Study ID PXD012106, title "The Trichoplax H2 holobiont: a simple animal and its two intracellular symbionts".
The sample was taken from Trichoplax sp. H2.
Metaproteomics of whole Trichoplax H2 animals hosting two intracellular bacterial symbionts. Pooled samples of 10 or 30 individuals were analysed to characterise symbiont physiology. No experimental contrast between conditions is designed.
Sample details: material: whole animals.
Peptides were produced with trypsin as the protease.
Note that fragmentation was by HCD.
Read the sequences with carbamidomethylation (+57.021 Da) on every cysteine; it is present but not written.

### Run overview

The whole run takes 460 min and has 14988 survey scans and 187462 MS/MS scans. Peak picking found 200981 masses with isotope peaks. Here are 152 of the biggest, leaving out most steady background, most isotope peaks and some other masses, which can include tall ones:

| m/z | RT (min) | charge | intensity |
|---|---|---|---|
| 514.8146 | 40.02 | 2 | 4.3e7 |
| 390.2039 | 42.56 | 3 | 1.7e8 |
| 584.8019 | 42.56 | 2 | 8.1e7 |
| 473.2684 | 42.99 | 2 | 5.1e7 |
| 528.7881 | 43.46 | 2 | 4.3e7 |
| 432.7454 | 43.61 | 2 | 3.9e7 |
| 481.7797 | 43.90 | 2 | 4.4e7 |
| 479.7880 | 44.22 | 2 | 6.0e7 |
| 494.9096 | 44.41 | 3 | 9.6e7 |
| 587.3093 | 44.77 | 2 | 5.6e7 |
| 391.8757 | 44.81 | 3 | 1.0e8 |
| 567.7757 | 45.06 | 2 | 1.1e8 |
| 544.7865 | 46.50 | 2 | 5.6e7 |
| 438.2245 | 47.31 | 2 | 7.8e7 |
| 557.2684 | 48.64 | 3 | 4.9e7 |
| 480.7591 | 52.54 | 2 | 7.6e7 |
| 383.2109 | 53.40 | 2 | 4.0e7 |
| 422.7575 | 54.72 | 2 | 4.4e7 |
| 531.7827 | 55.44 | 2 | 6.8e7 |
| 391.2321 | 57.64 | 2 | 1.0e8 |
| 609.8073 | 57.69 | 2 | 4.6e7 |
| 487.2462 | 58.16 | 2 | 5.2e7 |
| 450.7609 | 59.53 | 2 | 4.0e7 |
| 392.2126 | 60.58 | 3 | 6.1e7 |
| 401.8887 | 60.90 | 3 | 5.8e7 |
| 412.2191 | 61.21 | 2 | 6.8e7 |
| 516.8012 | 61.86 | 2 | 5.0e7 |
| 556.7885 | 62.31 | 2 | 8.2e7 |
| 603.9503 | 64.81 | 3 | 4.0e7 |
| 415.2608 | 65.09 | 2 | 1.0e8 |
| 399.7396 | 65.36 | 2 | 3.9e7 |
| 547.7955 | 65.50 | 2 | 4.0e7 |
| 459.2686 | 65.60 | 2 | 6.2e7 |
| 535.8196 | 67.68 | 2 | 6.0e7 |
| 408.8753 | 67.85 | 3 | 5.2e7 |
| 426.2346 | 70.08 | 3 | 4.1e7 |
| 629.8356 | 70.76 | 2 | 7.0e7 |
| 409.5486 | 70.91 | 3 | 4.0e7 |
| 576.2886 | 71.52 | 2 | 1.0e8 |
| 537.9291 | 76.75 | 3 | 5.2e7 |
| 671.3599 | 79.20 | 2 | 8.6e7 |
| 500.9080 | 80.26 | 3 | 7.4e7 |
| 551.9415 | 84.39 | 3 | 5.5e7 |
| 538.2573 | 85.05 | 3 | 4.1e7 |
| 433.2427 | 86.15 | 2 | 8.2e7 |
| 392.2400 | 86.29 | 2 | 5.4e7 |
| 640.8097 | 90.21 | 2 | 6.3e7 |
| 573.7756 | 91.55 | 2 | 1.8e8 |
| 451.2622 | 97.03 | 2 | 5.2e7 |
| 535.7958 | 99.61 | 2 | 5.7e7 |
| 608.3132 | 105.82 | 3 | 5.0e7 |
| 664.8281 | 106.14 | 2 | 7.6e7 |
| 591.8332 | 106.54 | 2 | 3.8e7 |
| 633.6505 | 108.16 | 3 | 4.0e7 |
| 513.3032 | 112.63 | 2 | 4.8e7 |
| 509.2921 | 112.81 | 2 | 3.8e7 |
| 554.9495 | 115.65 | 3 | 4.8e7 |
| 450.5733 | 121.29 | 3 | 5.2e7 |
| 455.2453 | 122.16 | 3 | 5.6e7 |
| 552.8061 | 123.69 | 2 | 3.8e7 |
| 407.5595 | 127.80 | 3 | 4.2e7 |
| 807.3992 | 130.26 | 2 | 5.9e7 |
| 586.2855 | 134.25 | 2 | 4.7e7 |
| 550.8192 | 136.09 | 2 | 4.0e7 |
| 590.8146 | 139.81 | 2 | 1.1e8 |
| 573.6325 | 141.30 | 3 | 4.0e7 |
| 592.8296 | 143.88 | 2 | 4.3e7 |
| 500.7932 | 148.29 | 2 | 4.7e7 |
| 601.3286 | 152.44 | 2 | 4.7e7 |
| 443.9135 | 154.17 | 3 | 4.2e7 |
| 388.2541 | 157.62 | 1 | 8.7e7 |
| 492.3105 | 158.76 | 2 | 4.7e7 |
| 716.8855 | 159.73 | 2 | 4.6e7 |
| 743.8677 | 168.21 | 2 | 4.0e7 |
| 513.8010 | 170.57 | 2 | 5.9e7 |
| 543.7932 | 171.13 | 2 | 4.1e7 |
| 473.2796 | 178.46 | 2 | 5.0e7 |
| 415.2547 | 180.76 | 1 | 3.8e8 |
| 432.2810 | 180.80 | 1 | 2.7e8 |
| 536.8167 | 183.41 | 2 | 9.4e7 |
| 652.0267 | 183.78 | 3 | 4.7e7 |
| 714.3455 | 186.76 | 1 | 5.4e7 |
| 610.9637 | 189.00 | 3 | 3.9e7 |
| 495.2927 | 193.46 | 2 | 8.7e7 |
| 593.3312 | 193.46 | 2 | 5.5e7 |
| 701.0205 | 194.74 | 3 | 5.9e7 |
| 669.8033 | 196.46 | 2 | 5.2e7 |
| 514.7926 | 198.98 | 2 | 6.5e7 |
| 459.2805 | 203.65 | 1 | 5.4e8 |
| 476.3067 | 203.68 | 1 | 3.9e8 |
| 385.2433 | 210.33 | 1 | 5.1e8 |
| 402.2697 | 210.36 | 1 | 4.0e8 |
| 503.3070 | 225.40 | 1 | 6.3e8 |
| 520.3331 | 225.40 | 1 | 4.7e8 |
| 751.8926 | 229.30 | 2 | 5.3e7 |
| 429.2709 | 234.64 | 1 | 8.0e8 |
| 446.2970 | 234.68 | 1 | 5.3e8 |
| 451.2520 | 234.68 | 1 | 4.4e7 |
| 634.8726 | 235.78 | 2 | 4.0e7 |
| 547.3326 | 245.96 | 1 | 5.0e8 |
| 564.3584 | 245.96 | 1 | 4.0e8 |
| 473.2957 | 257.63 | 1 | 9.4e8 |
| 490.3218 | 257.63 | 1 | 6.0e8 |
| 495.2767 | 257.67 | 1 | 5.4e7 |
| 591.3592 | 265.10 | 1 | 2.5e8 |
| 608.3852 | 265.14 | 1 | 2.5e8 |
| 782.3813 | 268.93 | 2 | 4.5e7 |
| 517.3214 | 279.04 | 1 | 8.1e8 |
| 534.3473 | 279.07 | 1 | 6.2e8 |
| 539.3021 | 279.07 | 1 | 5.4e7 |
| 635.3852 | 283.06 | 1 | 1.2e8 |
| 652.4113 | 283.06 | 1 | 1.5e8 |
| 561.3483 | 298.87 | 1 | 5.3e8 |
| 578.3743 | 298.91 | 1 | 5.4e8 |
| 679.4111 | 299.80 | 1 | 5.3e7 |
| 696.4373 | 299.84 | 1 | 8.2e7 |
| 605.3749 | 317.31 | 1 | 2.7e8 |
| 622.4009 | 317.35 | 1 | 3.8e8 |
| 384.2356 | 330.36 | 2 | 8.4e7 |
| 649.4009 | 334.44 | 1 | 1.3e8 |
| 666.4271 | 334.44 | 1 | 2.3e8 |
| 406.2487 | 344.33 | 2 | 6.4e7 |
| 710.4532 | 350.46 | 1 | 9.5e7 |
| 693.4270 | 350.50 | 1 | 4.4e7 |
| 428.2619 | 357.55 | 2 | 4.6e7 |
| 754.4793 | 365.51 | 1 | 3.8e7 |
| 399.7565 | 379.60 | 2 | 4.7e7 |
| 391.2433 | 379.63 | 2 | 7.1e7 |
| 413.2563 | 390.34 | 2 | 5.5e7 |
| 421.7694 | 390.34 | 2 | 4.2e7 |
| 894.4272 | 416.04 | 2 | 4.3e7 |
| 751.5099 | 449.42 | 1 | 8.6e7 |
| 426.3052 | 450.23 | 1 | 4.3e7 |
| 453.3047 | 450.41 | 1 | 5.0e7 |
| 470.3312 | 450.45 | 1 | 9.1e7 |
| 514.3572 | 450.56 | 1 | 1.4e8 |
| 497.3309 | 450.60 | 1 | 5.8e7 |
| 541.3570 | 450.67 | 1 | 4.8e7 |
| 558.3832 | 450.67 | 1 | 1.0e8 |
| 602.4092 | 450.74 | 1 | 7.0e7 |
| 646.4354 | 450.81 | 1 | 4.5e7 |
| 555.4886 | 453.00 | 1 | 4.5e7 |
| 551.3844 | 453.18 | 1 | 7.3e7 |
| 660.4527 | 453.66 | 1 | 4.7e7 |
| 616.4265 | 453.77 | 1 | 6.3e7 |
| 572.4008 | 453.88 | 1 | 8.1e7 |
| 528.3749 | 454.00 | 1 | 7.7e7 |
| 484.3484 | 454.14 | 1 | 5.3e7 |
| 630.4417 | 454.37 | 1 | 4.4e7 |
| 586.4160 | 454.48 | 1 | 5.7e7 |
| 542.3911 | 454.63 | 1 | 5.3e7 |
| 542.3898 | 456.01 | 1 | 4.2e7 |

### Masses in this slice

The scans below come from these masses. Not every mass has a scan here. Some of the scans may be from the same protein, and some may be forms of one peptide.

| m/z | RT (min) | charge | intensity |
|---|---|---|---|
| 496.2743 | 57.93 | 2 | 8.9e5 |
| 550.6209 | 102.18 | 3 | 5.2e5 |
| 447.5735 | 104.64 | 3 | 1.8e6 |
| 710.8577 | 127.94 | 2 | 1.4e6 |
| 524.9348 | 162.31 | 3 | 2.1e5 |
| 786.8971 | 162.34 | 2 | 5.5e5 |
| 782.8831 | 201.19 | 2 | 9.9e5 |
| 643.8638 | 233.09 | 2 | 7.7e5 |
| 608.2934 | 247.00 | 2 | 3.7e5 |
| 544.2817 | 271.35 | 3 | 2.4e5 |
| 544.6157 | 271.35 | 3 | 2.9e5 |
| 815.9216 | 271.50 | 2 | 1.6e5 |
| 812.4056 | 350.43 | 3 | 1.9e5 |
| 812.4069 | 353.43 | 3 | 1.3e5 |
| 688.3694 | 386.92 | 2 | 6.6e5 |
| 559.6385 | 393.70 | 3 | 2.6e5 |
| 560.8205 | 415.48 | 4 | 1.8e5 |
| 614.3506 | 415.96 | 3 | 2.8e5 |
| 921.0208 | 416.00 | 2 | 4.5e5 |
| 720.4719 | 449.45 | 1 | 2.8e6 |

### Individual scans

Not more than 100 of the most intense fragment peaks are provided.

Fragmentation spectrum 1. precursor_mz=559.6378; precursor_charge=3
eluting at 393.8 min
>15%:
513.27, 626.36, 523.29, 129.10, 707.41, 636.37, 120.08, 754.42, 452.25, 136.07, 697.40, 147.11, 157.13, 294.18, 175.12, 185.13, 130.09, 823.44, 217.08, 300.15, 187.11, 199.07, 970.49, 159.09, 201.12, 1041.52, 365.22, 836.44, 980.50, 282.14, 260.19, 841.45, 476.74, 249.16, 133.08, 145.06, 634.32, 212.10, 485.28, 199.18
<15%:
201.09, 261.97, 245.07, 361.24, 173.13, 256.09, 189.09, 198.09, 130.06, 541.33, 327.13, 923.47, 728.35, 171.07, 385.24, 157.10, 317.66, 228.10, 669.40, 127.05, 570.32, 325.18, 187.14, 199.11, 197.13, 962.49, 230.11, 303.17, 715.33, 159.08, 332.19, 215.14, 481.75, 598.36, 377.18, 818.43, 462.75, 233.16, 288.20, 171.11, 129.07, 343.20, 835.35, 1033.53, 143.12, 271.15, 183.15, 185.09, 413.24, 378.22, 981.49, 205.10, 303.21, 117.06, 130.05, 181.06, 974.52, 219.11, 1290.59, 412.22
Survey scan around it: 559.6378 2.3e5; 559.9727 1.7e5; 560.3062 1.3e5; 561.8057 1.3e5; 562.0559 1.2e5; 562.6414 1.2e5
Matches:
#1 NRLEIAGSEALASAFK [0.99]
Source protein: Ran-GTPase activating protein 1 C-terminal domain-containing protein (TRIADDRAFT_56415, B3RY26, Trichoplax adhaerens)
Marked peaks:
internal-GS-CO: 117.06
immonium F: 120.08
internal-GS-H2O: 127.05
internal-AG: 129.07
y1-H2O+: 129.10
y1-NH3+: 130.09
internal-GS: 145.06
y1+: 147.11
internal-IA-CO: 157.13
internal-AS: 159.08
internal-IA: 185.13
internal-SE-CO: 189.09
internal-SE-H2O: 199.07
internal-EA: 201.09
internal-ASA-H2O: 212.10
internal-SE: 217.08
internal-AF: 219.11
internal-ASA: 230.11
b2+: 271.15
y2+: 294.18
internal-ALAS: 343.20
y3+: 365.22
internal-ASAF: 377.18
b8-H2O++: 412.22
y4+: 452.25
b9-H2O++: 476.74
y10-H2O++: 481.75
a4+: 485.28
b4+: 513.27
y5+: 523.29
a5+: 598.36
b5+: 626.36
y6+: 636.37
a6+: 669.40
b6+: 697.40
y7+: 707.41
b7+: 754.42
y8-H2O+: 818.43
b8-H2O+: 823.44
y8+: 836.44
b8+: 841.45
y9+: 923.47
y10-H2O+: 962.49
b9+: 970.49
y10+: 980.50
y11-H2O+: 1033.53
b10+: 1041.52

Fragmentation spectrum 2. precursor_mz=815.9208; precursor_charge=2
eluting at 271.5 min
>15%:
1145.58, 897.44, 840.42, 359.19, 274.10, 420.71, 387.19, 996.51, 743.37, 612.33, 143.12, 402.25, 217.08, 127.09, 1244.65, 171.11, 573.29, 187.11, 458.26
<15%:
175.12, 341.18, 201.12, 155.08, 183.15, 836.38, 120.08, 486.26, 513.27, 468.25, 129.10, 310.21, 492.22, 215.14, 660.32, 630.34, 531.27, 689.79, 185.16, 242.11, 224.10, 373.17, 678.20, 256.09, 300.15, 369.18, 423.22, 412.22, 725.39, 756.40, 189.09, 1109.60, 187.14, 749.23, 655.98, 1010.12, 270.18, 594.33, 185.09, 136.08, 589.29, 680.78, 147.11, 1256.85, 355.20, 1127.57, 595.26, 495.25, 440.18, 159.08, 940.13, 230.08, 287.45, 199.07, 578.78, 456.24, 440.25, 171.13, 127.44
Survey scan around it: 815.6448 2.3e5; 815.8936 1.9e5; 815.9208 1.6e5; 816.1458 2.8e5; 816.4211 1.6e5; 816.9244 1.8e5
Matches:
#1 SEGIVPLVCALACNK [0.99]
Source protein: Ran-GTPase activating protein 1 C-terminal domain-containing protein (TRIADDRAFT_56415, B3RY26, Trichoplax adhaerens)
Marked peaks:
y1-H2O+: 129.10
y1+: 147.11
a2+: 189.09
b2-H2O+: 199.07
b2+: 217.08
b3-H2O+: 256.09
internal-GIV: 270.18
b3+: 274.10
internal-EGI: 300.15
internal-IVP: 310.21
a4+: 359.19
b4-H2O+: 369.18
b4+: 387.19
b5-H2O+: 468.25
b5+: 486.26
y4+: 492.22
y10++: 573.29
y7+: 836.38
y10+: 1145.58
y11+: 1244.65

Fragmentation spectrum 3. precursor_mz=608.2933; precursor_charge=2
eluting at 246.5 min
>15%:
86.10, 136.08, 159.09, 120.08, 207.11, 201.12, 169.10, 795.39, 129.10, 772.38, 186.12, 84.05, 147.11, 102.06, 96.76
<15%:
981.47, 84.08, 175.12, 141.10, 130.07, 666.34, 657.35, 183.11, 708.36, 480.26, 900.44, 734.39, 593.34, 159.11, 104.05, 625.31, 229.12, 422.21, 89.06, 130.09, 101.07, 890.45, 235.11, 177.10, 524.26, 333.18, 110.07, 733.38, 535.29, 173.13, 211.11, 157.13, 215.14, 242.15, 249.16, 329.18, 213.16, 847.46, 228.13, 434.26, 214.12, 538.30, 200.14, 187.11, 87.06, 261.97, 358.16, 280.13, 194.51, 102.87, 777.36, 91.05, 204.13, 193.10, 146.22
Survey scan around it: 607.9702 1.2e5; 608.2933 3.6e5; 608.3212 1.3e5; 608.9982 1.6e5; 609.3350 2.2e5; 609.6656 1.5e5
Matches:
#1 AYWSDIFTGR [0.99]
Source protein: Ran-GTPase activating protein 1 C-terminal domain-containing protein (TRIADDRAFT_56415, B3RY26, Trichoplax adhaerens)
Marked peaks:
immonium L/I: 86.10
immonium F: 120.08
immonium Y: 136.08
immonium W: 159.09
y1+: 175.12
internal-DI-CO: 201.12
a2+: 207.11
internal-DI: 229.12
b2+: 235.11
y3+: 333.18
y4+: 480.26
y5+: 593.34
y6+: 708.36
y7+: 795.39
y8+: 981.47

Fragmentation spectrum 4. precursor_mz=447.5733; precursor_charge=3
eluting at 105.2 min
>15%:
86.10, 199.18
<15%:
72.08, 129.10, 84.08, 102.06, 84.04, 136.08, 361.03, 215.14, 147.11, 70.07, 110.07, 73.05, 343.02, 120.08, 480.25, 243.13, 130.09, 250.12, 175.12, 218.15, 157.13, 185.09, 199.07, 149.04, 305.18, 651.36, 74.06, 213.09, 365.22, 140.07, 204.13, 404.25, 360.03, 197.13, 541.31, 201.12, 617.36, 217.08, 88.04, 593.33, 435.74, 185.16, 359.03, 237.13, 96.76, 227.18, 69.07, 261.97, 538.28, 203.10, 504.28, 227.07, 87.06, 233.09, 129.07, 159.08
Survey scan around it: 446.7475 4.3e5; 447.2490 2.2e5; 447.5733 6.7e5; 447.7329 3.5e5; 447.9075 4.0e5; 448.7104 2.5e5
Matches:
#1 LIEDSELHVTGK [0.99]
Source protein: Ran-GTPase activating protein 1 C-terminal domain-containing protein (TRIADDRAFT_56415, B3RY26, Trichoplax adhaerens)
Marked peaks:
immonium V: 72.08
y1++: 74.06
immonium E-H2O: 84.04
immonium K-NH3: 84.08
immonium L/I: 86.10
immonium D: 88.04
immonium E: 102.06
immonium H: 110.07
y1-H2O+: 129.10
y1-NH3+: 130.09
y1+: 147.11
internal-TG: 159.08
internal-SE-H2O: 199.07
a2+: 199.18
internal-VT: 201.12
y2+: 204.13
internal-IE-CO: 215.14
internal-SE: 217.08
b2+: 227.18
internal-HV: 237.13
internal-IE: 243.13
y3+: 305.18
y4+: 404.25
y8++: 435.74
y5+: 541.31

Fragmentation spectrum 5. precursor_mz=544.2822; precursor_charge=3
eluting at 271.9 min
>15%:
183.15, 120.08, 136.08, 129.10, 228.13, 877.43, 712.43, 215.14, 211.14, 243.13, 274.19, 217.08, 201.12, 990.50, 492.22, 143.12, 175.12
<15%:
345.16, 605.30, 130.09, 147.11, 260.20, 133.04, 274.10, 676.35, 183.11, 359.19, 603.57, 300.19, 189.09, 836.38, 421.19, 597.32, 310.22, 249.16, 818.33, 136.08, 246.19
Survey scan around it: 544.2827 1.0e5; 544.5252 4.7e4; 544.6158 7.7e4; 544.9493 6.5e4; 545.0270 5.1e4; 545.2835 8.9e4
The same neutral mass as scan 2, at another charge and at about the same time. The peaks in common include scan 2's b2+, b3+, y1+, y4+ and y7+.
Matches:
#1 SEGIVPLVCALACNK [0.90]
Source protein: Ran-GTPase activating protein 1 C-terminal domain-containing protein (TRIADDRAFT_56415, B3RY26, Trichoplax adhaerens)
Marked peaks:
y1-H2O+: 129.10
y1-NH3+: 130.09
immonium C(cam): 133.04
y1+: 147.11
a2+: 189.09
b2+: 217.08
b3+: 274.10
y3+: 421.19
y4+: 492.22
y5+: 605.30
y6+: 676.35
y7+: 836.38

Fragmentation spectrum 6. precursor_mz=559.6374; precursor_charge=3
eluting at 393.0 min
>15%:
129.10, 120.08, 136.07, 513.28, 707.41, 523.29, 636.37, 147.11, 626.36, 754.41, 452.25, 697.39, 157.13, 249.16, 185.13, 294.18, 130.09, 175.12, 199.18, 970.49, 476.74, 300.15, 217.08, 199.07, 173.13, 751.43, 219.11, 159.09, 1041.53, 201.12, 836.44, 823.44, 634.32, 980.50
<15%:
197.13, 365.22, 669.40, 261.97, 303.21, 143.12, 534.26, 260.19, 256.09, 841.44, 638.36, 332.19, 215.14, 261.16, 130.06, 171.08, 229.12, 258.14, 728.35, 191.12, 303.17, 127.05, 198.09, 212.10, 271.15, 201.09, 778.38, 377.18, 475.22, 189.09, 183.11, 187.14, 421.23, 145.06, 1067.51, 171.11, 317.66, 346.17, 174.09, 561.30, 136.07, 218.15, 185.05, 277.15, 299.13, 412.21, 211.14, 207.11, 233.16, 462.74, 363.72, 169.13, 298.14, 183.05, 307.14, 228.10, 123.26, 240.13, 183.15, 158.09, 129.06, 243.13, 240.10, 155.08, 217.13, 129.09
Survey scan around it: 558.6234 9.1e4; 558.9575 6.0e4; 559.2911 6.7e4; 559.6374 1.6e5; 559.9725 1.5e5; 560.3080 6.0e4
The same precursor as scan 1. Shared peaks include scan 1's y2+, y3+, y4+, y5+, y6+, y7+, y8+ and y10+.
Matches:
#1 NRLEIAGSEALASAFK [0.99]
Source protein: Ran-GTPase activating protein 1 C-terminal domain-containing protein (TRIADDRAFT_56415, B3RY26, Trichoplax adhaerens)
Marked peaks:
immonium F: 120.08
internal-GS-H2O: 127.05
internal-AG: 129.06
y1-H2O+: 129.10
y1-NH3+: 130.09
internal-GS: 145.06
y1+: 147.11
internal-IA-CO: 157.13
y3++: 183.11
internal-IA: 185.13
internal-SE-CO: 189.09
internal-AF-CO: 191.12
internal-SE-H2O: 199.07
internal-EA: 201.09
internal-LE-CO: 215.14
internal-SE: 217.08
internal-AF: 219.11
internal-LE: 243.13
b2+: 271.15
y2-NH3+: 277.15
y2+: 294.18
y3+: 365.22
internal-ASAF: 377.18
b8++: 421.23
y4+: 452.25
b9-H2O++: 476.74
b4+: 513.28
y5+: 523.29
b5+: 626.36
y6+: 636.37
a6+: 669.40
b6+: 697.39
y7+: 707.41
b7+: 754.41
b8-H2O+: 823.44
y8+: 836.44
b8+: 841.44
b9+: 970.49
y10+: 980.50
b10+: 1041.53

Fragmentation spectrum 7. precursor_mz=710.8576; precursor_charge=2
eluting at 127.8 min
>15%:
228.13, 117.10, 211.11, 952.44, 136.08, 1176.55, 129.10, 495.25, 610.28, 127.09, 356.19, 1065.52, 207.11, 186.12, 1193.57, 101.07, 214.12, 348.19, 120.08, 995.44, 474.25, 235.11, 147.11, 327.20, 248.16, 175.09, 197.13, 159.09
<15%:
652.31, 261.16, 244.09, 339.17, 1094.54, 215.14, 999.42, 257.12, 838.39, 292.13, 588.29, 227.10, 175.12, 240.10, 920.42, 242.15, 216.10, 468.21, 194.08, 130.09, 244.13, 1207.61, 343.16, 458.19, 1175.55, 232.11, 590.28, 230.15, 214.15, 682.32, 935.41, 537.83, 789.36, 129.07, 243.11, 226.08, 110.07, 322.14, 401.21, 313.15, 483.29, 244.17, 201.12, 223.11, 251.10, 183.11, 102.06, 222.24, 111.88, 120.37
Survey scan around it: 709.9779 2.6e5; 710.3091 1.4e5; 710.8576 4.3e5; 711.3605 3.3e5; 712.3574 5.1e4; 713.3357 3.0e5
Matches:
#1 VQQLNEVDFSNK [0.99]
Source protein: Ran-GTPase activating protein 1 C-terminal domain-containing protein (TRIADDRAFT_56415, B3RY26, Trichoplax adhaerens)
Marked peaks:
immonium Q: 101.07
immonium E: 102.06
immonium F: 120.08
y1-H2O+: 129.10
y1-NH3+: 130.09
y1+: 147.11
internal-FS-CO: 207.11
b2-NH3+: 211.11
internal-QL-CO: 214.15
internal-NE-CO: 216.10
internal-NE-H2O: 226.08
b2+: 228.13
internal-FS: 235.11
internal-QL: 242.15
internal-NE: 244.09
y2-NH3+: 244.13
internal-QQ: 257.12
y2+: 261.16
b3-NH3+: 339.17
internal-NEV: 343.16
y3+: 348.19
b3+: 356.19
y8-NH3++: 468.21
y4+: 495.25
y10-H2O++: 588.29
y5+: 610.28
y11-H2O++: 652.31
y7+: 838.39
y8-NH3+: 935.41
y8+: 952.44
y9+: 1065.52
y10-NH3+: 1176.55
y10+: 1193.57

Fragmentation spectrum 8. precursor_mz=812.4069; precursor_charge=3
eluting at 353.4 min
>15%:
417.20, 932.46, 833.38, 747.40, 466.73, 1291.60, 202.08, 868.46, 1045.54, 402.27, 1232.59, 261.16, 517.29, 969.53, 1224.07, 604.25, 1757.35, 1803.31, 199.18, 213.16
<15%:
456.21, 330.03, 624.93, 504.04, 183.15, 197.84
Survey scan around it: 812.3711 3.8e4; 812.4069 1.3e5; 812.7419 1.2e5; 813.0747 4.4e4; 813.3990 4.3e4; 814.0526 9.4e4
Matches:
#1 HNPNLQEVLVDSNDIETDAAIK [0.90]
Source protein: Ran-GTPase activating protein 1 C-terminal domain-containing protein (TRIADDRAFT_56415, B3RY26, Trichoplax adhaerens)
Marked peaks:
internal-SN: 202.08
internal-VL: 213.16
y4+: 402.27
b7++: 417.20
b8++: 466.73
y5+: 517.29
b7+: 833.38
b8+: 932.46
b9+: 1045.54
y12+: 1291.60

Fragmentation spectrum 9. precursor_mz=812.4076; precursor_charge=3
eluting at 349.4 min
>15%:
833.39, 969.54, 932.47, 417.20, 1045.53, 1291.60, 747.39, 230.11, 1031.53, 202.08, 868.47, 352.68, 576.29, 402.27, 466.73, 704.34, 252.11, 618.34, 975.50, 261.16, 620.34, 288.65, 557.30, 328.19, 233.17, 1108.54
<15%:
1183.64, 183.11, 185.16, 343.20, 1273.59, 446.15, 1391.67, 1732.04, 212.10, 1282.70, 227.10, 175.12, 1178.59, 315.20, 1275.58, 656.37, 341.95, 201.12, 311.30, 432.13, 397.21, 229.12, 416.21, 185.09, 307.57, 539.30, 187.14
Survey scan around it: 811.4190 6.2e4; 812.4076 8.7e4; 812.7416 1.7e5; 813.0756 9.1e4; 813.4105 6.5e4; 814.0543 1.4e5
The same precursor as scan 8, but 4 min earlier. Shared peaks include that scan's b7+, b7++, b8+, b8++, b9+, y4+ and y12+.
Matches:
#1 HNPNLQEVLVDSNDIETDAAIK [0.99]
Source protein: Ran-GTPase activating protein 1 C-terminal domain-containing protein (TRIADDRAFT_56415, B3RY26, Trichoplax adhaerens)
Marked peaks:
internal-EV-CO: 201.12
internal-SN: 202.08
internal-NP: 212.10
internal-EV: 229.12
b2+: 252.11
b5++: 288.65
internal-LVD: 328.19
b6++: 352.68
y4+: 402.27
b7++: 417.20
internal-DSND: 432.13
b8++: 466.73
b5+: 576.29
y6+: 618.34
b6+: 704.34
y7+: 747.39
b7+: 833.39
b8+: 932.47
y9+: 975.50
b9+: 1045.53
y12-H2O+: 1273.59
y12+: 1291.60

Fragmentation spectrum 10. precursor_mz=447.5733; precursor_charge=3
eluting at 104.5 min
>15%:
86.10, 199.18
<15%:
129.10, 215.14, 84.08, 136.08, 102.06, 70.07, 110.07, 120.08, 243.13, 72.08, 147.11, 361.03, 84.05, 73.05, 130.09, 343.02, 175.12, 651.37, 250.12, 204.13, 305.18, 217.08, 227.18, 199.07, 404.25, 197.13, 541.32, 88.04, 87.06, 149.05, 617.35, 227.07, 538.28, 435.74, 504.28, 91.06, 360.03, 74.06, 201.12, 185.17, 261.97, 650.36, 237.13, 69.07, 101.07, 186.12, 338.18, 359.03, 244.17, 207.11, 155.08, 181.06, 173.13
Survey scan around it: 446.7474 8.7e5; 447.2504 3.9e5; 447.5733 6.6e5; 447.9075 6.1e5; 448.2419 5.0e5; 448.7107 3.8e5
Same precursor as scan 4. The peaks in common include scan 4's b2+, y1+, y1++, y2+, y3+, y4+, y5+ and y8++.
Matches:
#1 LIEDSELHVTGK [0.99]
Source protein: Ran-GTPase activating protein 1 C-terminal domain-containing protein (TRIADDRAFT_56415, B3RY26, Trichoplax adhaerens)
Marked peaks:
immonium V: 72.08
y1++: 74.06
immonium E-H2O: 84.05
immonium K-NH3: 84.08
immonium L/I: 86.10
immonium D: 88.04
immonium E: 102.06
immonium H: 110.07
y1-H2O+: 129.10
y1-NH3+: 130.09
y1+: 147.11
internal-VT-CO: 173.13
y2-H2O+: 186.12
internal-SE-H2O: 199.07
a2+: 199.18
internal-VT: 201.12
y2+: 204.13
internal-IE-CO: 215.14
internal-SE: 217.08
b2+: 227.18
internal-HV: 237.13
internal-IE: 243.13
y3+: 305.18
internal-HVT: 338.18
y4+: 404.25
y8++: 435.74
y5+: 541.32

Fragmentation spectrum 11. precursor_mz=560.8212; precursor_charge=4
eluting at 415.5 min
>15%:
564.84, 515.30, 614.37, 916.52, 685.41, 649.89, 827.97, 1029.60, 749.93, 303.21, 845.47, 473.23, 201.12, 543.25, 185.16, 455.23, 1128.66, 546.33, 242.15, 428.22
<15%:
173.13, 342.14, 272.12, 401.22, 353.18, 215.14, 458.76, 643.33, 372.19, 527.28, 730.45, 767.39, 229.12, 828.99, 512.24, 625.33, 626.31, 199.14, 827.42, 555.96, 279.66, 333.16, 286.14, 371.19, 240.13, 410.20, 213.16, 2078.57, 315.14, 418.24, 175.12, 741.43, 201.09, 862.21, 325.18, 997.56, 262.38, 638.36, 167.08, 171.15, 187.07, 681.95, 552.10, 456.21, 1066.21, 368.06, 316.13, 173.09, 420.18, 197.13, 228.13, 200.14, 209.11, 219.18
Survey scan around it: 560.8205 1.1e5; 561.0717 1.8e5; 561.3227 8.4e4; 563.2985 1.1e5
Matches:
#1 LSGNTIGVEAAVVIADALKDRK [0.99]
Source protein: Ran-GTPase activating protein 1 C-terminal domain-containing protein (TRIADDRAFT_56415, B3RY26, Trichoplax adhaerens)
Marked peaks:
internal-VV-CO: 171.15
internal-EA-CO: 173.09
a2+: 173.13
internal-VI-CO: 185.16
internal-AD: 187.07
internal-TI-H2O: 197.13
internal-VV: 199.14
internal-EA: 201.09
b2+: 201.12
internal-VI: 213.16
internal-TI: 215.14
internal-VE: 229.12
b3-H2O+: 240.13
internal-AAV: 242.15
internal-EAA: 272.12
internal-GVE: 286.14
y2+: 303.21
internal-VEAA: 371.19
b4+: 372.19
y3-NH3+: 401.22
y3+: 418.24
b5-H2O+: 455.23
y8++: 458.76
b5+: 473.23
y9++: 515.30
y4+: 546.33
y10++: 564.84
y11++: 614.37
b7-H2O+: 625.33
b7-NH3+: 626.31
b7+: 643.33
y12++: 649.89
y13++: 685.41
y6+: 730.45
y14++: 749.93
y16++: 827.97
y7+: 845.47
y8+: 916.52
y9+: 1029.60
y10+: 1128.66

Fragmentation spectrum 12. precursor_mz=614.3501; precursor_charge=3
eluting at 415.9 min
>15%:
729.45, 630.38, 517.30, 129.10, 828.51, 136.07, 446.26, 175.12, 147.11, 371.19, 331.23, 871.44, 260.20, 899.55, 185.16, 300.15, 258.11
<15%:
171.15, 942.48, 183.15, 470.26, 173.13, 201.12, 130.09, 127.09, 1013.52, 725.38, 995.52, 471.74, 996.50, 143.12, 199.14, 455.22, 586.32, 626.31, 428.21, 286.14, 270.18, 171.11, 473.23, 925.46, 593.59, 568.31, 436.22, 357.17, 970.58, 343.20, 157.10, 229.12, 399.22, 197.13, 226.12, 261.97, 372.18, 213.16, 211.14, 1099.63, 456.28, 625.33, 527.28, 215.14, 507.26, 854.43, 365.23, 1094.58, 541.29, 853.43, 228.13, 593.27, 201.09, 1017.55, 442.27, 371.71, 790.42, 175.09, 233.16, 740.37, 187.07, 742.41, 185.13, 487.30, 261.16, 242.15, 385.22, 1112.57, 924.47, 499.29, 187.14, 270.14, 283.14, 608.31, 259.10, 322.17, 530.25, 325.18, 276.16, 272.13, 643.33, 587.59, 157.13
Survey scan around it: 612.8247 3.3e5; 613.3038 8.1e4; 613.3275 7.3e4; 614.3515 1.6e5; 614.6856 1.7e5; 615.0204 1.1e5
Against scan 11, the neutral mass is about 399.23 Da lighter. Recurring here: that scan's b2+, b4+, b5+ and b7+. Shifted by that mass: that scan's y6+ to 331.23 (y3+ here), y7+ to 446.26 (y4+ here), y8+ to 517.30 (y5+ here), y9+ to 630.38 (y6+ here), y10+ to 729.45 (y7+ here).
Matches:
#1 LSGNTIGVEAAVVIADALK [0.99]
Source protein: Ran-GTPase activating protein 1 C-terminal domain-containing protein (TRIADDRAFT_56415, B3RY26, Trichoplax adhaerens)
Marked peaks:
y1-H2O+: 129.10
y1-NH3+: 130.09
internal-IG-CO: 143.12
y1+: 147.11
internal-GV: 157.10
internal-IA-CO: 157.13
internal-IG: 171.11
internal-VV-CO: 171.15
a2+: 173.13
internal-IA: 185.13
internal-VI-CO: 185.16
internal-AD: 187.07
internal-TI-CO: 187.14
internal-TI-H2O: 197.13
internal-VV: 199.14
internal-EA: 201.09
b2+: 201.12
internal-VI: 213.16
internal-TI: 215.14
internal-VE: 229.12
internal-AAV: 242.15
internal-ADA: 258.11
internal-SGN: 259.10
y2+: 260.20
internal-IGV: 270.18
internal-GVE: 286.14
internal-VEA: 300.15
y3+: 331.23
internal-GVEA: 357.17
y7++: 365.23
internal-VEAA: 371.19
b4+: 372.18
internal-IGVE: 399.22
y4+: 446.26
b5-H2O+: 455.22
b5+: 473.23
y5-H2O+: 499.29
y5+: 517.30
b6-H2O+: 568.31
b6+: 586.32
b7-H2O+: 625.33
b7-NH3+: 626.31
y6+: 630.38
b7+: 643.33
b8-NH3+: 725.38
y7+: 729.45
b8+: 742.41
y8+: 828.51
b9-H2O+: 853.43
b9-NH3+: 854.43
b9+: 871.44
y9+: 899.55
b10-H2O+: 924.47
b10-NH3+: 925.46
b10+: 942.48
y10+: 970.58
b11-H2O+: 995.52
b11+: 1013.52
b12-H2O+: 1094.58
y11+: 1099.63

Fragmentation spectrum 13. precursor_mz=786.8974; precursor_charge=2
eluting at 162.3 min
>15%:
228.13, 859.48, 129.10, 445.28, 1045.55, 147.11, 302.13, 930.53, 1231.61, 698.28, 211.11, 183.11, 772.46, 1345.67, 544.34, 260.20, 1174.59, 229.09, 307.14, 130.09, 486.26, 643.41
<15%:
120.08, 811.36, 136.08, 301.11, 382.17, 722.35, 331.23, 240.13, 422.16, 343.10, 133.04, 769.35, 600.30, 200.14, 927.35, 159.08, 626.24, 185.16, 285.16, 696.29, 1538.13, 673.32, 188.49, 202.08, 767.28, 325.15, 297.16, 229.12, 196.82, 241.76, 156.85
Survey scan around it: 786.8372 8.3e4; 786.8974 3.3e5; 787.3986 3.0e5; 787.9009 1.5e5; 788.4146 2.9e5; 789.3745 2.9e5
Matches:
#1 LNNGEDASEVVNAIK [0.99]
Source protein: Ran-GTPase activating protein 1 C-terminal domain-containing protein (TRIADDRAFT_56415, B3RY26, Trichoplax adhaerens)
Marked peaks:
y1-H2O+: 129.10
y1-NH3+: 130.09
y1+: 147.11
internal-AS: 159.08
a2+: 200.14
b2-NH3+: 211.11
b2+: 228.13
internal-NN: 229.09
y2+: 260.20
internal-VNA: 285.16
internal-NGE: 301.11
b3-NH3+: 325.15
y3+: 331.23
b4-NH3+: 382.17
y4+: 445.28
y5+: 544.34
b6-NH3+: 626.24
y6+: 643.41
b7-H2O+: 696.29
y7+: 772.46
y8+: 859.48
y9+: 930.53
y10+: 1045.55
y11+: 1174.59
y12+: 1231.61
y13+: 1345.67

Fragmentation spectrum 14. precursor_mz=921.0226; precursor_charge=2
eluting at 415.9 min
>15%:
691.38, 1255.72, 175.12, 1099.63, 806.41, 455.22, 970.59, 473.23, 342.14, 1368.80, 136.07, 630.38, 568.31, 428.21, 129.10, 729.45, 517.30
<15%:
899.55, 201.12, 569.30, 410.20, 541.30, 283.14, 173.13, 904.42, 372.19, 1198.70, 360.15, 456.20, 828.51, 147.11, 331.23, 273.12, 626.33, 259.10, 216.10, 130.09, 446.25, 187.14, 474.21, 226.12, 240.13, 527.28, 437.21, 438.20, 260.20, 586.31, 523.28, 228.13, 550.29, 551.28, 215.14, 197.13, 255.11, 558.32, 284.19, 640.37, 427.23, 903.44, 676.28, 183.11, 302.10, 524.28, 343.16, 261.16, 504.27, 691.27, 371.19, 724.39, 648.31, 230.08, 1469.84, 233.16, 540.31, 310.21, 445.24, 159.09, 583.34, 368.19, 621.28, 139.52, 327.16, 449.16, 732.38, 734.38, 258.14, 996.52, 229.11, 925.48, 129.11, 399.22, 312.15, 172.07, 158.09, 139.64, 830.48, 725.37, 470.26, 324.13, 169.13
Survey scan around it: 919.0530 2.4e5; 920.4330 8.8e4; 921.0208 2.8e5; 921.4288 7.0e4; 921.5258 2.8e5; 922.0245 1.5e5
Same neutral mass as scan 12, in a different charge state and at about the same time. Recurring here: that scan's y4+, y5+, y6+, y7+, y8+, y9+, y10+ and y11+.
Matches:
#1 LSGNTIGVEAAVVIADALK [0.99]
Source protein: Ran-GTPase activating protein 1 C-terminal domain-containing protein (TRIADDRAFT_56415, B3RY26, Trichoplax adhaerens)
Marked peaks:
y1-H2O+: 129.10
y1-NH3+: 130.09
y1+: 147.11
internal-GN: 172.07
a2+: 173.13
b2-H2O+: 183.11
internal-TI-CO: 187.14
internal-TI-H2O: 197.13
b2+: 201.12
internal-TI: 215.14
internal-NT: 216.10
internal-VE: 229.11
b3-H2O+: 240.13
internal-GNT-H2O: 255.11
b3+: 258.14
internal-SGN: 259.10
y2+: 260.20
internal-GNT: 273.12
internal-VIA: 284.19
y3+: 331.23
internal-SGNT: 360.15
internal-VEAA: 371.19
b4+: 372.19
a5+: 445.24
y4+: 446.25
b5-H2O+: 455.22
b5-NH3+: 456.20
b5+: 473.23
y5+: 517.30
a6+: 558.32
b6-H2O+: 568.31
b6-NH3+: 569.30
b6+: 586.31
y6+: 630.38
b8-H2O+: 724.39
b8-NH3+: 725.37
y7+: 729.45
y8+: 828.51
y9+: 899.55
y10+: 970.59
y11+: 1099.63
y12+: 1198.70
y13+: 1255.72
y14+: 1368.80
y15+: 1469.84

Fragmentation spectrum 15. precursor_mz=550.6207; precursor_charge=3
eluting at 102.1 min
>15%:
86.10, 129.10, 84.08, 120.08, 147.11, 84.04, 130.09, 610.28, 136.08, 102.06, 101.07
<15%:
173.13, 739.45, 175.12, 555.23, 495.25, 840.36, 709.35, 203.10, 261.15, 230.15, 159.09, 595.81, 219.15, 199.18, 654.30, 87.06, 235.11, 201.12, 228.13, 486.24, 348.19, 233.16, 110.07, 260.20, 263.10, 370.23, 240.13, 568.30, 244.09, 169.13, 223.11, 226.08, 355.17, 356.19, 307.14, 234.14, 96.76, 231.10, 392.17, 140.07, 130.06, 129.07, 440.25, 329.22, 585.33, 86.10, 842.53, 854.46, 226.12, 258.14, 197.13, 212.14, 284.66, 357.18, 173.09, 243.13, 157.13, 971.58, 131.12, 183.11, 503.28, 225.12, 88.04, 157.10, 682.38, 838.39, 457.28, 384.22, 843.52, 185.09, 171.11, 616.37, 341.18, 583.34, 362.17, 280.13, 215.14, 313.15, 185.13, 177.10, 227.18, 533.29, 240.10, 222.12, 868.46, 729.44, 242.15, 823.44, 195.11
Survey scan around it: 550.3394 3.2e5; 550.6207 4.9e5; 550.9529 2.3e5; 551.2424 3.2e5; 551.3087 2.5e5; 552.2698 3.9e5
Relative to scan 7, the neutral mass is about 229.14 Da heavier. The peaks in common include scan 7's y1+, y2+, y3+, y4+, y5+ and y7+. Shifted by that mass: that scan's b2+ to 457.28 (b4+ here), b3+ to 585.33 (b5+ here).
Matches:
#1 TKVQQLNEVDFSNK [0.99]
Source protein: Ran-GTPase activating protein 1 C-terminal domain-containing protein (TRIADDRAFT_56415, B3RY26, Trichoplax adhaerens)
Marked peaks:
immonium E-H2O: 84.04
immonium K-NH3: 84.08
immonium L/I: 86.10
immonium N: 87.06
immonium D: 88.04
immonium Q: 101.07
immonium E: 102.06
immonium F: 120.08
y1-H2O+: 129.10
y1-NH3+: 130.09
y1+: 147.11
b2-H2O+: 212.14
b2+: 230.15
y2+: 261.15
b5-NH3++: 284.66
b3+: 329.22
y3+: 348.19
internal-VQQ: 356.19
internal-LNE: 357.18
internal-VDF: 362.17
b4-NH3+: 440.25
b4+: 457.28
y4+: 495.25
b5-NH3+: 568.30
b5+: 585.33
y5+: 610.28
y6+: 709.35
y7+: 838.39

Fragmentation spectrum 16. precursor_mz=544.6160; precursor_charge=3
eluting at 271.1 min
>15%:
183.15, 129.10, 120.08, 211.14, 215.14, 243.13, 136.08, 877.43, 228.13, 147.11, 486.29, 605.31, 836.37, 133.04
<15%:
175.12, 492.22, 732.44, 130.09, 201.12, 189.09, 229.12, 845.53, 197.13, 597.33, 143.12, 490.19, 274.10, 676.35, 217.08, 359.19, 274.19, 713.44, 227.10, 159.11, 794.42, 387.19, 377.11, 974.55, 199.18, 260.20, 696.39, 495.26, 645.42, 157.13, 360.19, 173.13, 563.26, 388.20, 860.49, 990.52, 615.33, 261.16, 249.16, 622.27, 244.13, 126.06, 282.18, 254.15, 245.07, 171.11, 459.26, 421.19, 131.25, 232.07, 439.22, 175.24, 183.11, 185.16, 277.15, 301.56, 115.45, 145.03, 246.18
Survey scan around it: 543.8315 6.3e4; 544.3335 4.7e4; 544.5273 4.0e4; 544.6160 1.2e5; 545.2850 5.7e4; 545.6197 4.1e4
Matches:
#1 SEGIVPLVCALACNK with an M+1 precursor [0.99]
Source protein: Ran-GTPase activating protein 1 C-terminal domain-containing protein (TRIADDRAFT_56415, B3RY26, Trichoplax adhaerens)
Marked peaks:
y1-H2O+: 129.10
y1-NH3+: 130.09
immonium C(cam): 133.04
y1+: 147.11
a2+: 189.09
b2+: 217.08
y2-NH3+: 244.13
y2+: 261.16
b3+: 274.10
a4+: 359.19
b4+: 387.19
y3+: 421.19
y4+: 492.22
y5+: 605.31
y6+: 676.35
b7+: 696.39
y7+: 836.37

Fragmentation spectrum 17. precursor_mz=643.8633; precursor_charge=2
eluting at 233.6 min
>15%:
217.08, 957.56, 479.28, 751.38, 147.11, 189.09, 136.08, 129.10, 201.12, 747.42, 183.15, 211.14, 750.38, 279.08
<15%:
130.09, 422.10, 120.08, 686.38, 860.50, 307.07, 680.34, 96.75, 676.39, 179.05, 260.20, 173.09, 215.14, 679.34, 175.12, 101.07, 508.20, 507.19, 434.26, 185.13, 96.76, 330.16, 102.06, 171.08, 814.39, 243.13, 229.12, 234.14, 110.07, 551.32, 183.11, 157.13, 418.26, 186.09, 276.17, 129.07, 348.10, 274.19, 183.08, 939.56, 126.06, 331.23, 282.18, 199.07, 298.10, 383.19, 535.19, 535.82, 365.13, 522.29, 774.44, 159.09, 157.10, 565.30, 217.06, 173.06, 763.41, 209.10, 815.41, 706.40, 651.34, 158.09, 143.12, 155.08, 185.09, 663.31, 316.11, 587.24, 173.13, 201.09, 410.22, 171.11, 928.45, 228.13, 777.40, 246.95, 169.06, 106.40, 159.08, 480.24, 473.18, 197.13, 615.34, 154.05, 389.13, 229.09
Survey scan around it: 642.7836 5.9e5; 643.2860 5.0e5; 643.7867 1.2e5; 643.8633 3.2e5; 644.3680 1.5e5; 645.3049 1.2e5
Matches:
#1 SEIPLALESLSK [0.99]
Source protein: Ran-GTPase activating protein 1 C-terminal domain-containing protein (TRIADDRAFT_56415, B3RY26, Trichoplax adhaerens)
Marked peaks:
immonium E: 102.06
y1-H2O+: 129.10
y1-NH3+: 130.09
y1+: 147.11
internal-LA-CO: 157.13
internal-SL-CO: 173.13
internal-SL-H2O: 183.11
internal-IP-CO: 183.15
internal-LA: 185.13
a2+: 189.09
b2-H2O+: 199.07
internal-SL: 201.12
internal-IP: 211.14
internal-EI-CO: 215.14
b2+: 217.08
y2+: 234.14
internal-EI: 243.13
internal-PLA: 282.18
b3+: 330.16
y4+: 434.26
y9++: 479.28
b5-H2O+: 522.29
y10++: 535.82
y6+: 676.39
b7-H2O+: 706.40
y7+: 747.42
y8+: 860.50
y9-H2O+: 939.56
y9+: 957.56

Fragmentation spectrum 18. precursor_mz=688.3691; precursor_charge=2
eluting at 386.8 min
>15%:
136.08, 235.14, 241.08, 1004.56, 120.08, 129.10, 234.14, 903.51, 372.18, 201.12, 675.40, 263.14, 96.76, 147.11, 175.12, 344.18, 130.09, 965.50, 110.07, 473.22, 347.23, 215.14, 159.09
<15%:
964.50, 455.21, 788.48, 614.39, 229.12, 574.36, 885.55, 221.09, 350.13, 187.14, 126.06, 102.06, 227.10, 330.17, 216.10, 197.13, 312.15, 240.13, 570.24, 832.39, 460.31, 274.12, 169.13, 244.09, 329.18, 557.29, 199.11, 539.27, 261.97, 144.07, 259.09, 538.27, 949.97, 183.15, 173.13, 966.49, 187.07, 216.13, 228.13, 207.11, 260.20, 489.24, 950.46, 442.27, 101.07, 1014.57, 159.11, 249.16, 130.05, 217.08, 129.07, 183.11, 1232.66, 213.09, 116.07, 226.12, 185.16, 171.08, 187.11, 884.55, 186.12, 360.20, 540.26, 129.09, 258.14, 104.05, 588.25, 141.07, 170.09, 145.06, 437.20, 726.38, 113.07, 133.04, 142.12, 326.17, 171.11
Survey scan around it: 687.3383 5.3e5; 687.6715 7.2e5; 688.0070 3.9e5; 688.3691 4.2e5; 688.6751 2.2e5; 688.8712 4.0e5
Matches:
#1 [Acetyl]-TDLTDITNLLSK [0.99]
Source protein: Ran-GTPase activating protein 1 C-terminal domain-containing protein (TRIADDRAFT_56415, B3RY26, Trichoplax adhaerens)
Marked peaks:
a1+: 116.07
y1-H2O+: 129.10
y1-NH3+: 130.09
b1+: 144.07
y1+: 147.11
y2-H2O+: 216.13
y2+: 234.14
b2-H2O+: 241.08
b2+: 259.09
internal-DLT-H2O: 312.15
internal-ITN: 329.18
internal-DLT: 330.17
a3+: 344.18
y3+: 347.23
b3+: 372.18
internal-ITNL: 442.27
b4-H2O+: 455.21
y4+: 460.31
b4+: 473.22
b5-H2O+: 570.24
y5+: 574.36
b5+: 588.25
y6+: 675.40
y7+: 788.48
y8+: 903.51
y9+: 1004.56
y11+: 1232.66

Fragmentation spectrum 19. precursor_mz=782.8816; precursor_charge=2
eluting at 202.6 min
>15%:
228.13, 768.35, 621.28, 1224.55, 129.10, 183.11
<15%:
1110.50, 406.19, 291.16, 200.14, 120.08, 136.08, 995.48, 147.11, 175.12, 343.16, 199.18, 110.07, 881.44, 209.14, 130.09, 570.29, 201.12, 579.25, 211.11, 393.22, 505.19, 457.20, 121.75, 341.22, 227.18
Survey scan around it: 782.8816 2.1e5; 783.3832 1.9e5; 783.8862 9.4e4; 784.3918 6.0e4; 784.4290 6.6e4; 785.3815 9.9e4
Matches:
#1 LNLNDNIFSQDGSK [0.99]
Source protein: Ran-GTPase activating protein 1 C-terminal domain-containing protein (TRIADDRAFT_56415, B3RY26, Trichoplax adhaerens)
Marked peaks:
immonium F: 120.08
y1-H2O+: 129.10
y1-NH3+: 130.09
y1+: 147.11
a2+: 200.14
b2-NH3+: 211.11
b2+: 228.13
y3+: 291.16
b3+: 341.22
internal-LND: 343.16
y4+: 406.19
internal-NLND: 457.20
b5+: 570.29
y6+: 621.28
y7+: 768.35
y8+: 881.44
y9+: 995.48
y10+: 1110.50
y11+: 1224.55

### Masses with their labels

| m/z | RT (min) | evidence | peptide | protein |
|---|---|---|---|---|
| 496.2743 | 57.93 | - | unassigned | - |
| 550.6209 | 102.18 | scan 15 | TKVQQLNEVDFSNK | Ran-GTPase activating protein 1 C-terminal domain-containing protein (B3RY26) |
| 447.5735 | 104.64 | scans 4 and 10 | LIEDSELHVTGK | Ran-GTPase activating protein 1 C-terminal domain-containing protein (B3RY26) |
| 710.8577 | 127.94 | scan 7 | VQQLNEVDFSNK | Ran-GTPase activating protein 1 C-terminal domain-containing protein (B3RY26) |
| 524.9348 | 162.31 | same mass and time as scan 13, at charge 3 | LNNGEDASEVVNAIK | Ran-GTPase activating protein 1 C-terminal domain-containing protein (B3RY26) |
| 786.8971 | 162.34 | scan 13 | LNNGEDASEVVNAIK | Ran-GTPase activating protein 1 C-terminal domain-containing protein (B3RY26) |
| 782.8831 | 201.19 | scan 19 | LNLNDNIFSQDGSK | Ran-GTPase activating protein 1 C-terminal domain-containing protein (B3RY26) |
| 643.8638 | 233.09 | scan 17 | SEIPLALESLSK | Ran-GTPase activating protein 1 C-terminal domain-containing protein (B3RY26) |
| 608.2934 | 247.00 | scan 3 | AYWSDIFTGR | Ran-GTPase activating protein 1 C-terminal domain-containing protein (B3RY26) |
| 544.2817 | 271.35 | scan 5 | SEGIVPLVCALACNK | Ran-GTPase activating protein 1 C-terminal domain-containing protein (B3RY26) |
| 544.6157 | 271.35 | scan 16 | SEGIVPLVCALACNK with an M+1 precursor | Ran-GTPase activating protein 1 C-terminal domain-containing protein (B3RY26) |
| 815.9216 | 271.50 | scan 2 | SEGIVPLVCALACNK | Ran-GTPase activating protein 1 C-terminal domain-containing protein (B3RY26) |
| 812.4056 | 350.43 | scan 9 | HNPNLQEVLVDSNDIETDAAIK | Ran-GTPase activating protein 1 C-terminal domain-containing protein (B3RY26) |
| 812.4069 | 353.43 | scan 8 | HNPNLQEVLVDSNDIETDAAIK | Ran-GTPase activating protein 1 C-terminal domain-containing protein (B3RY26) |
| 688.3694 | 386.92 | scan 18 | [Acetyl]-TDLTDITNLLSK | Ran-GTPase activating protein 1 C-terminal domain-containing protein (B3RY26) |
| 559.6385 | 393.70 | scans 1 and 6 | NRLEIAGSEALASAFK | Ran-GTPase activating protein 1 C-terminal domain-containing protein (B3RY26) |
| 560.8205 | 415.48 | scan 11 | LSGNTIGVEAAVVIADALKDRK | Ran-GTPase activating protein 1 C-terminal domain-containing protein (B3RY26) |
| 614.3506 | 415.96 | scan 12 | LSGNTIGVEAAVVIADALK | Ran-GTPase activating protein 1 C-terminal domain-containing protein (B3RY26) |
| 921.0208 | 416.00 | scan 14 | LSGNTIGVEAAVVIADALK | Ran-GTPase activating protein 1 C-terminal domain-containing protein (B3RY26) |
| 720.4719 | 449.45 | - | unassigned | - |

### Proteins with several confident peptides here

- Scans 1, 2, 3, 4, 5, 6, 7, 8, 9, 10, 11, 12, 13, 14, 15, 16, 17, 18 and 19: 13 peptides of Ran-GTPase activating protein 1 C-terminal domain-containing protein (TRIADDRAFT_56415, B3RY26, Trichoplax adhaerens). These scans cover residues 2-27, 31-45, 55-76, 81-90, 93-104, 186-201, 218-232, 237-250, 302-323 and 392-403 of its 497 residues.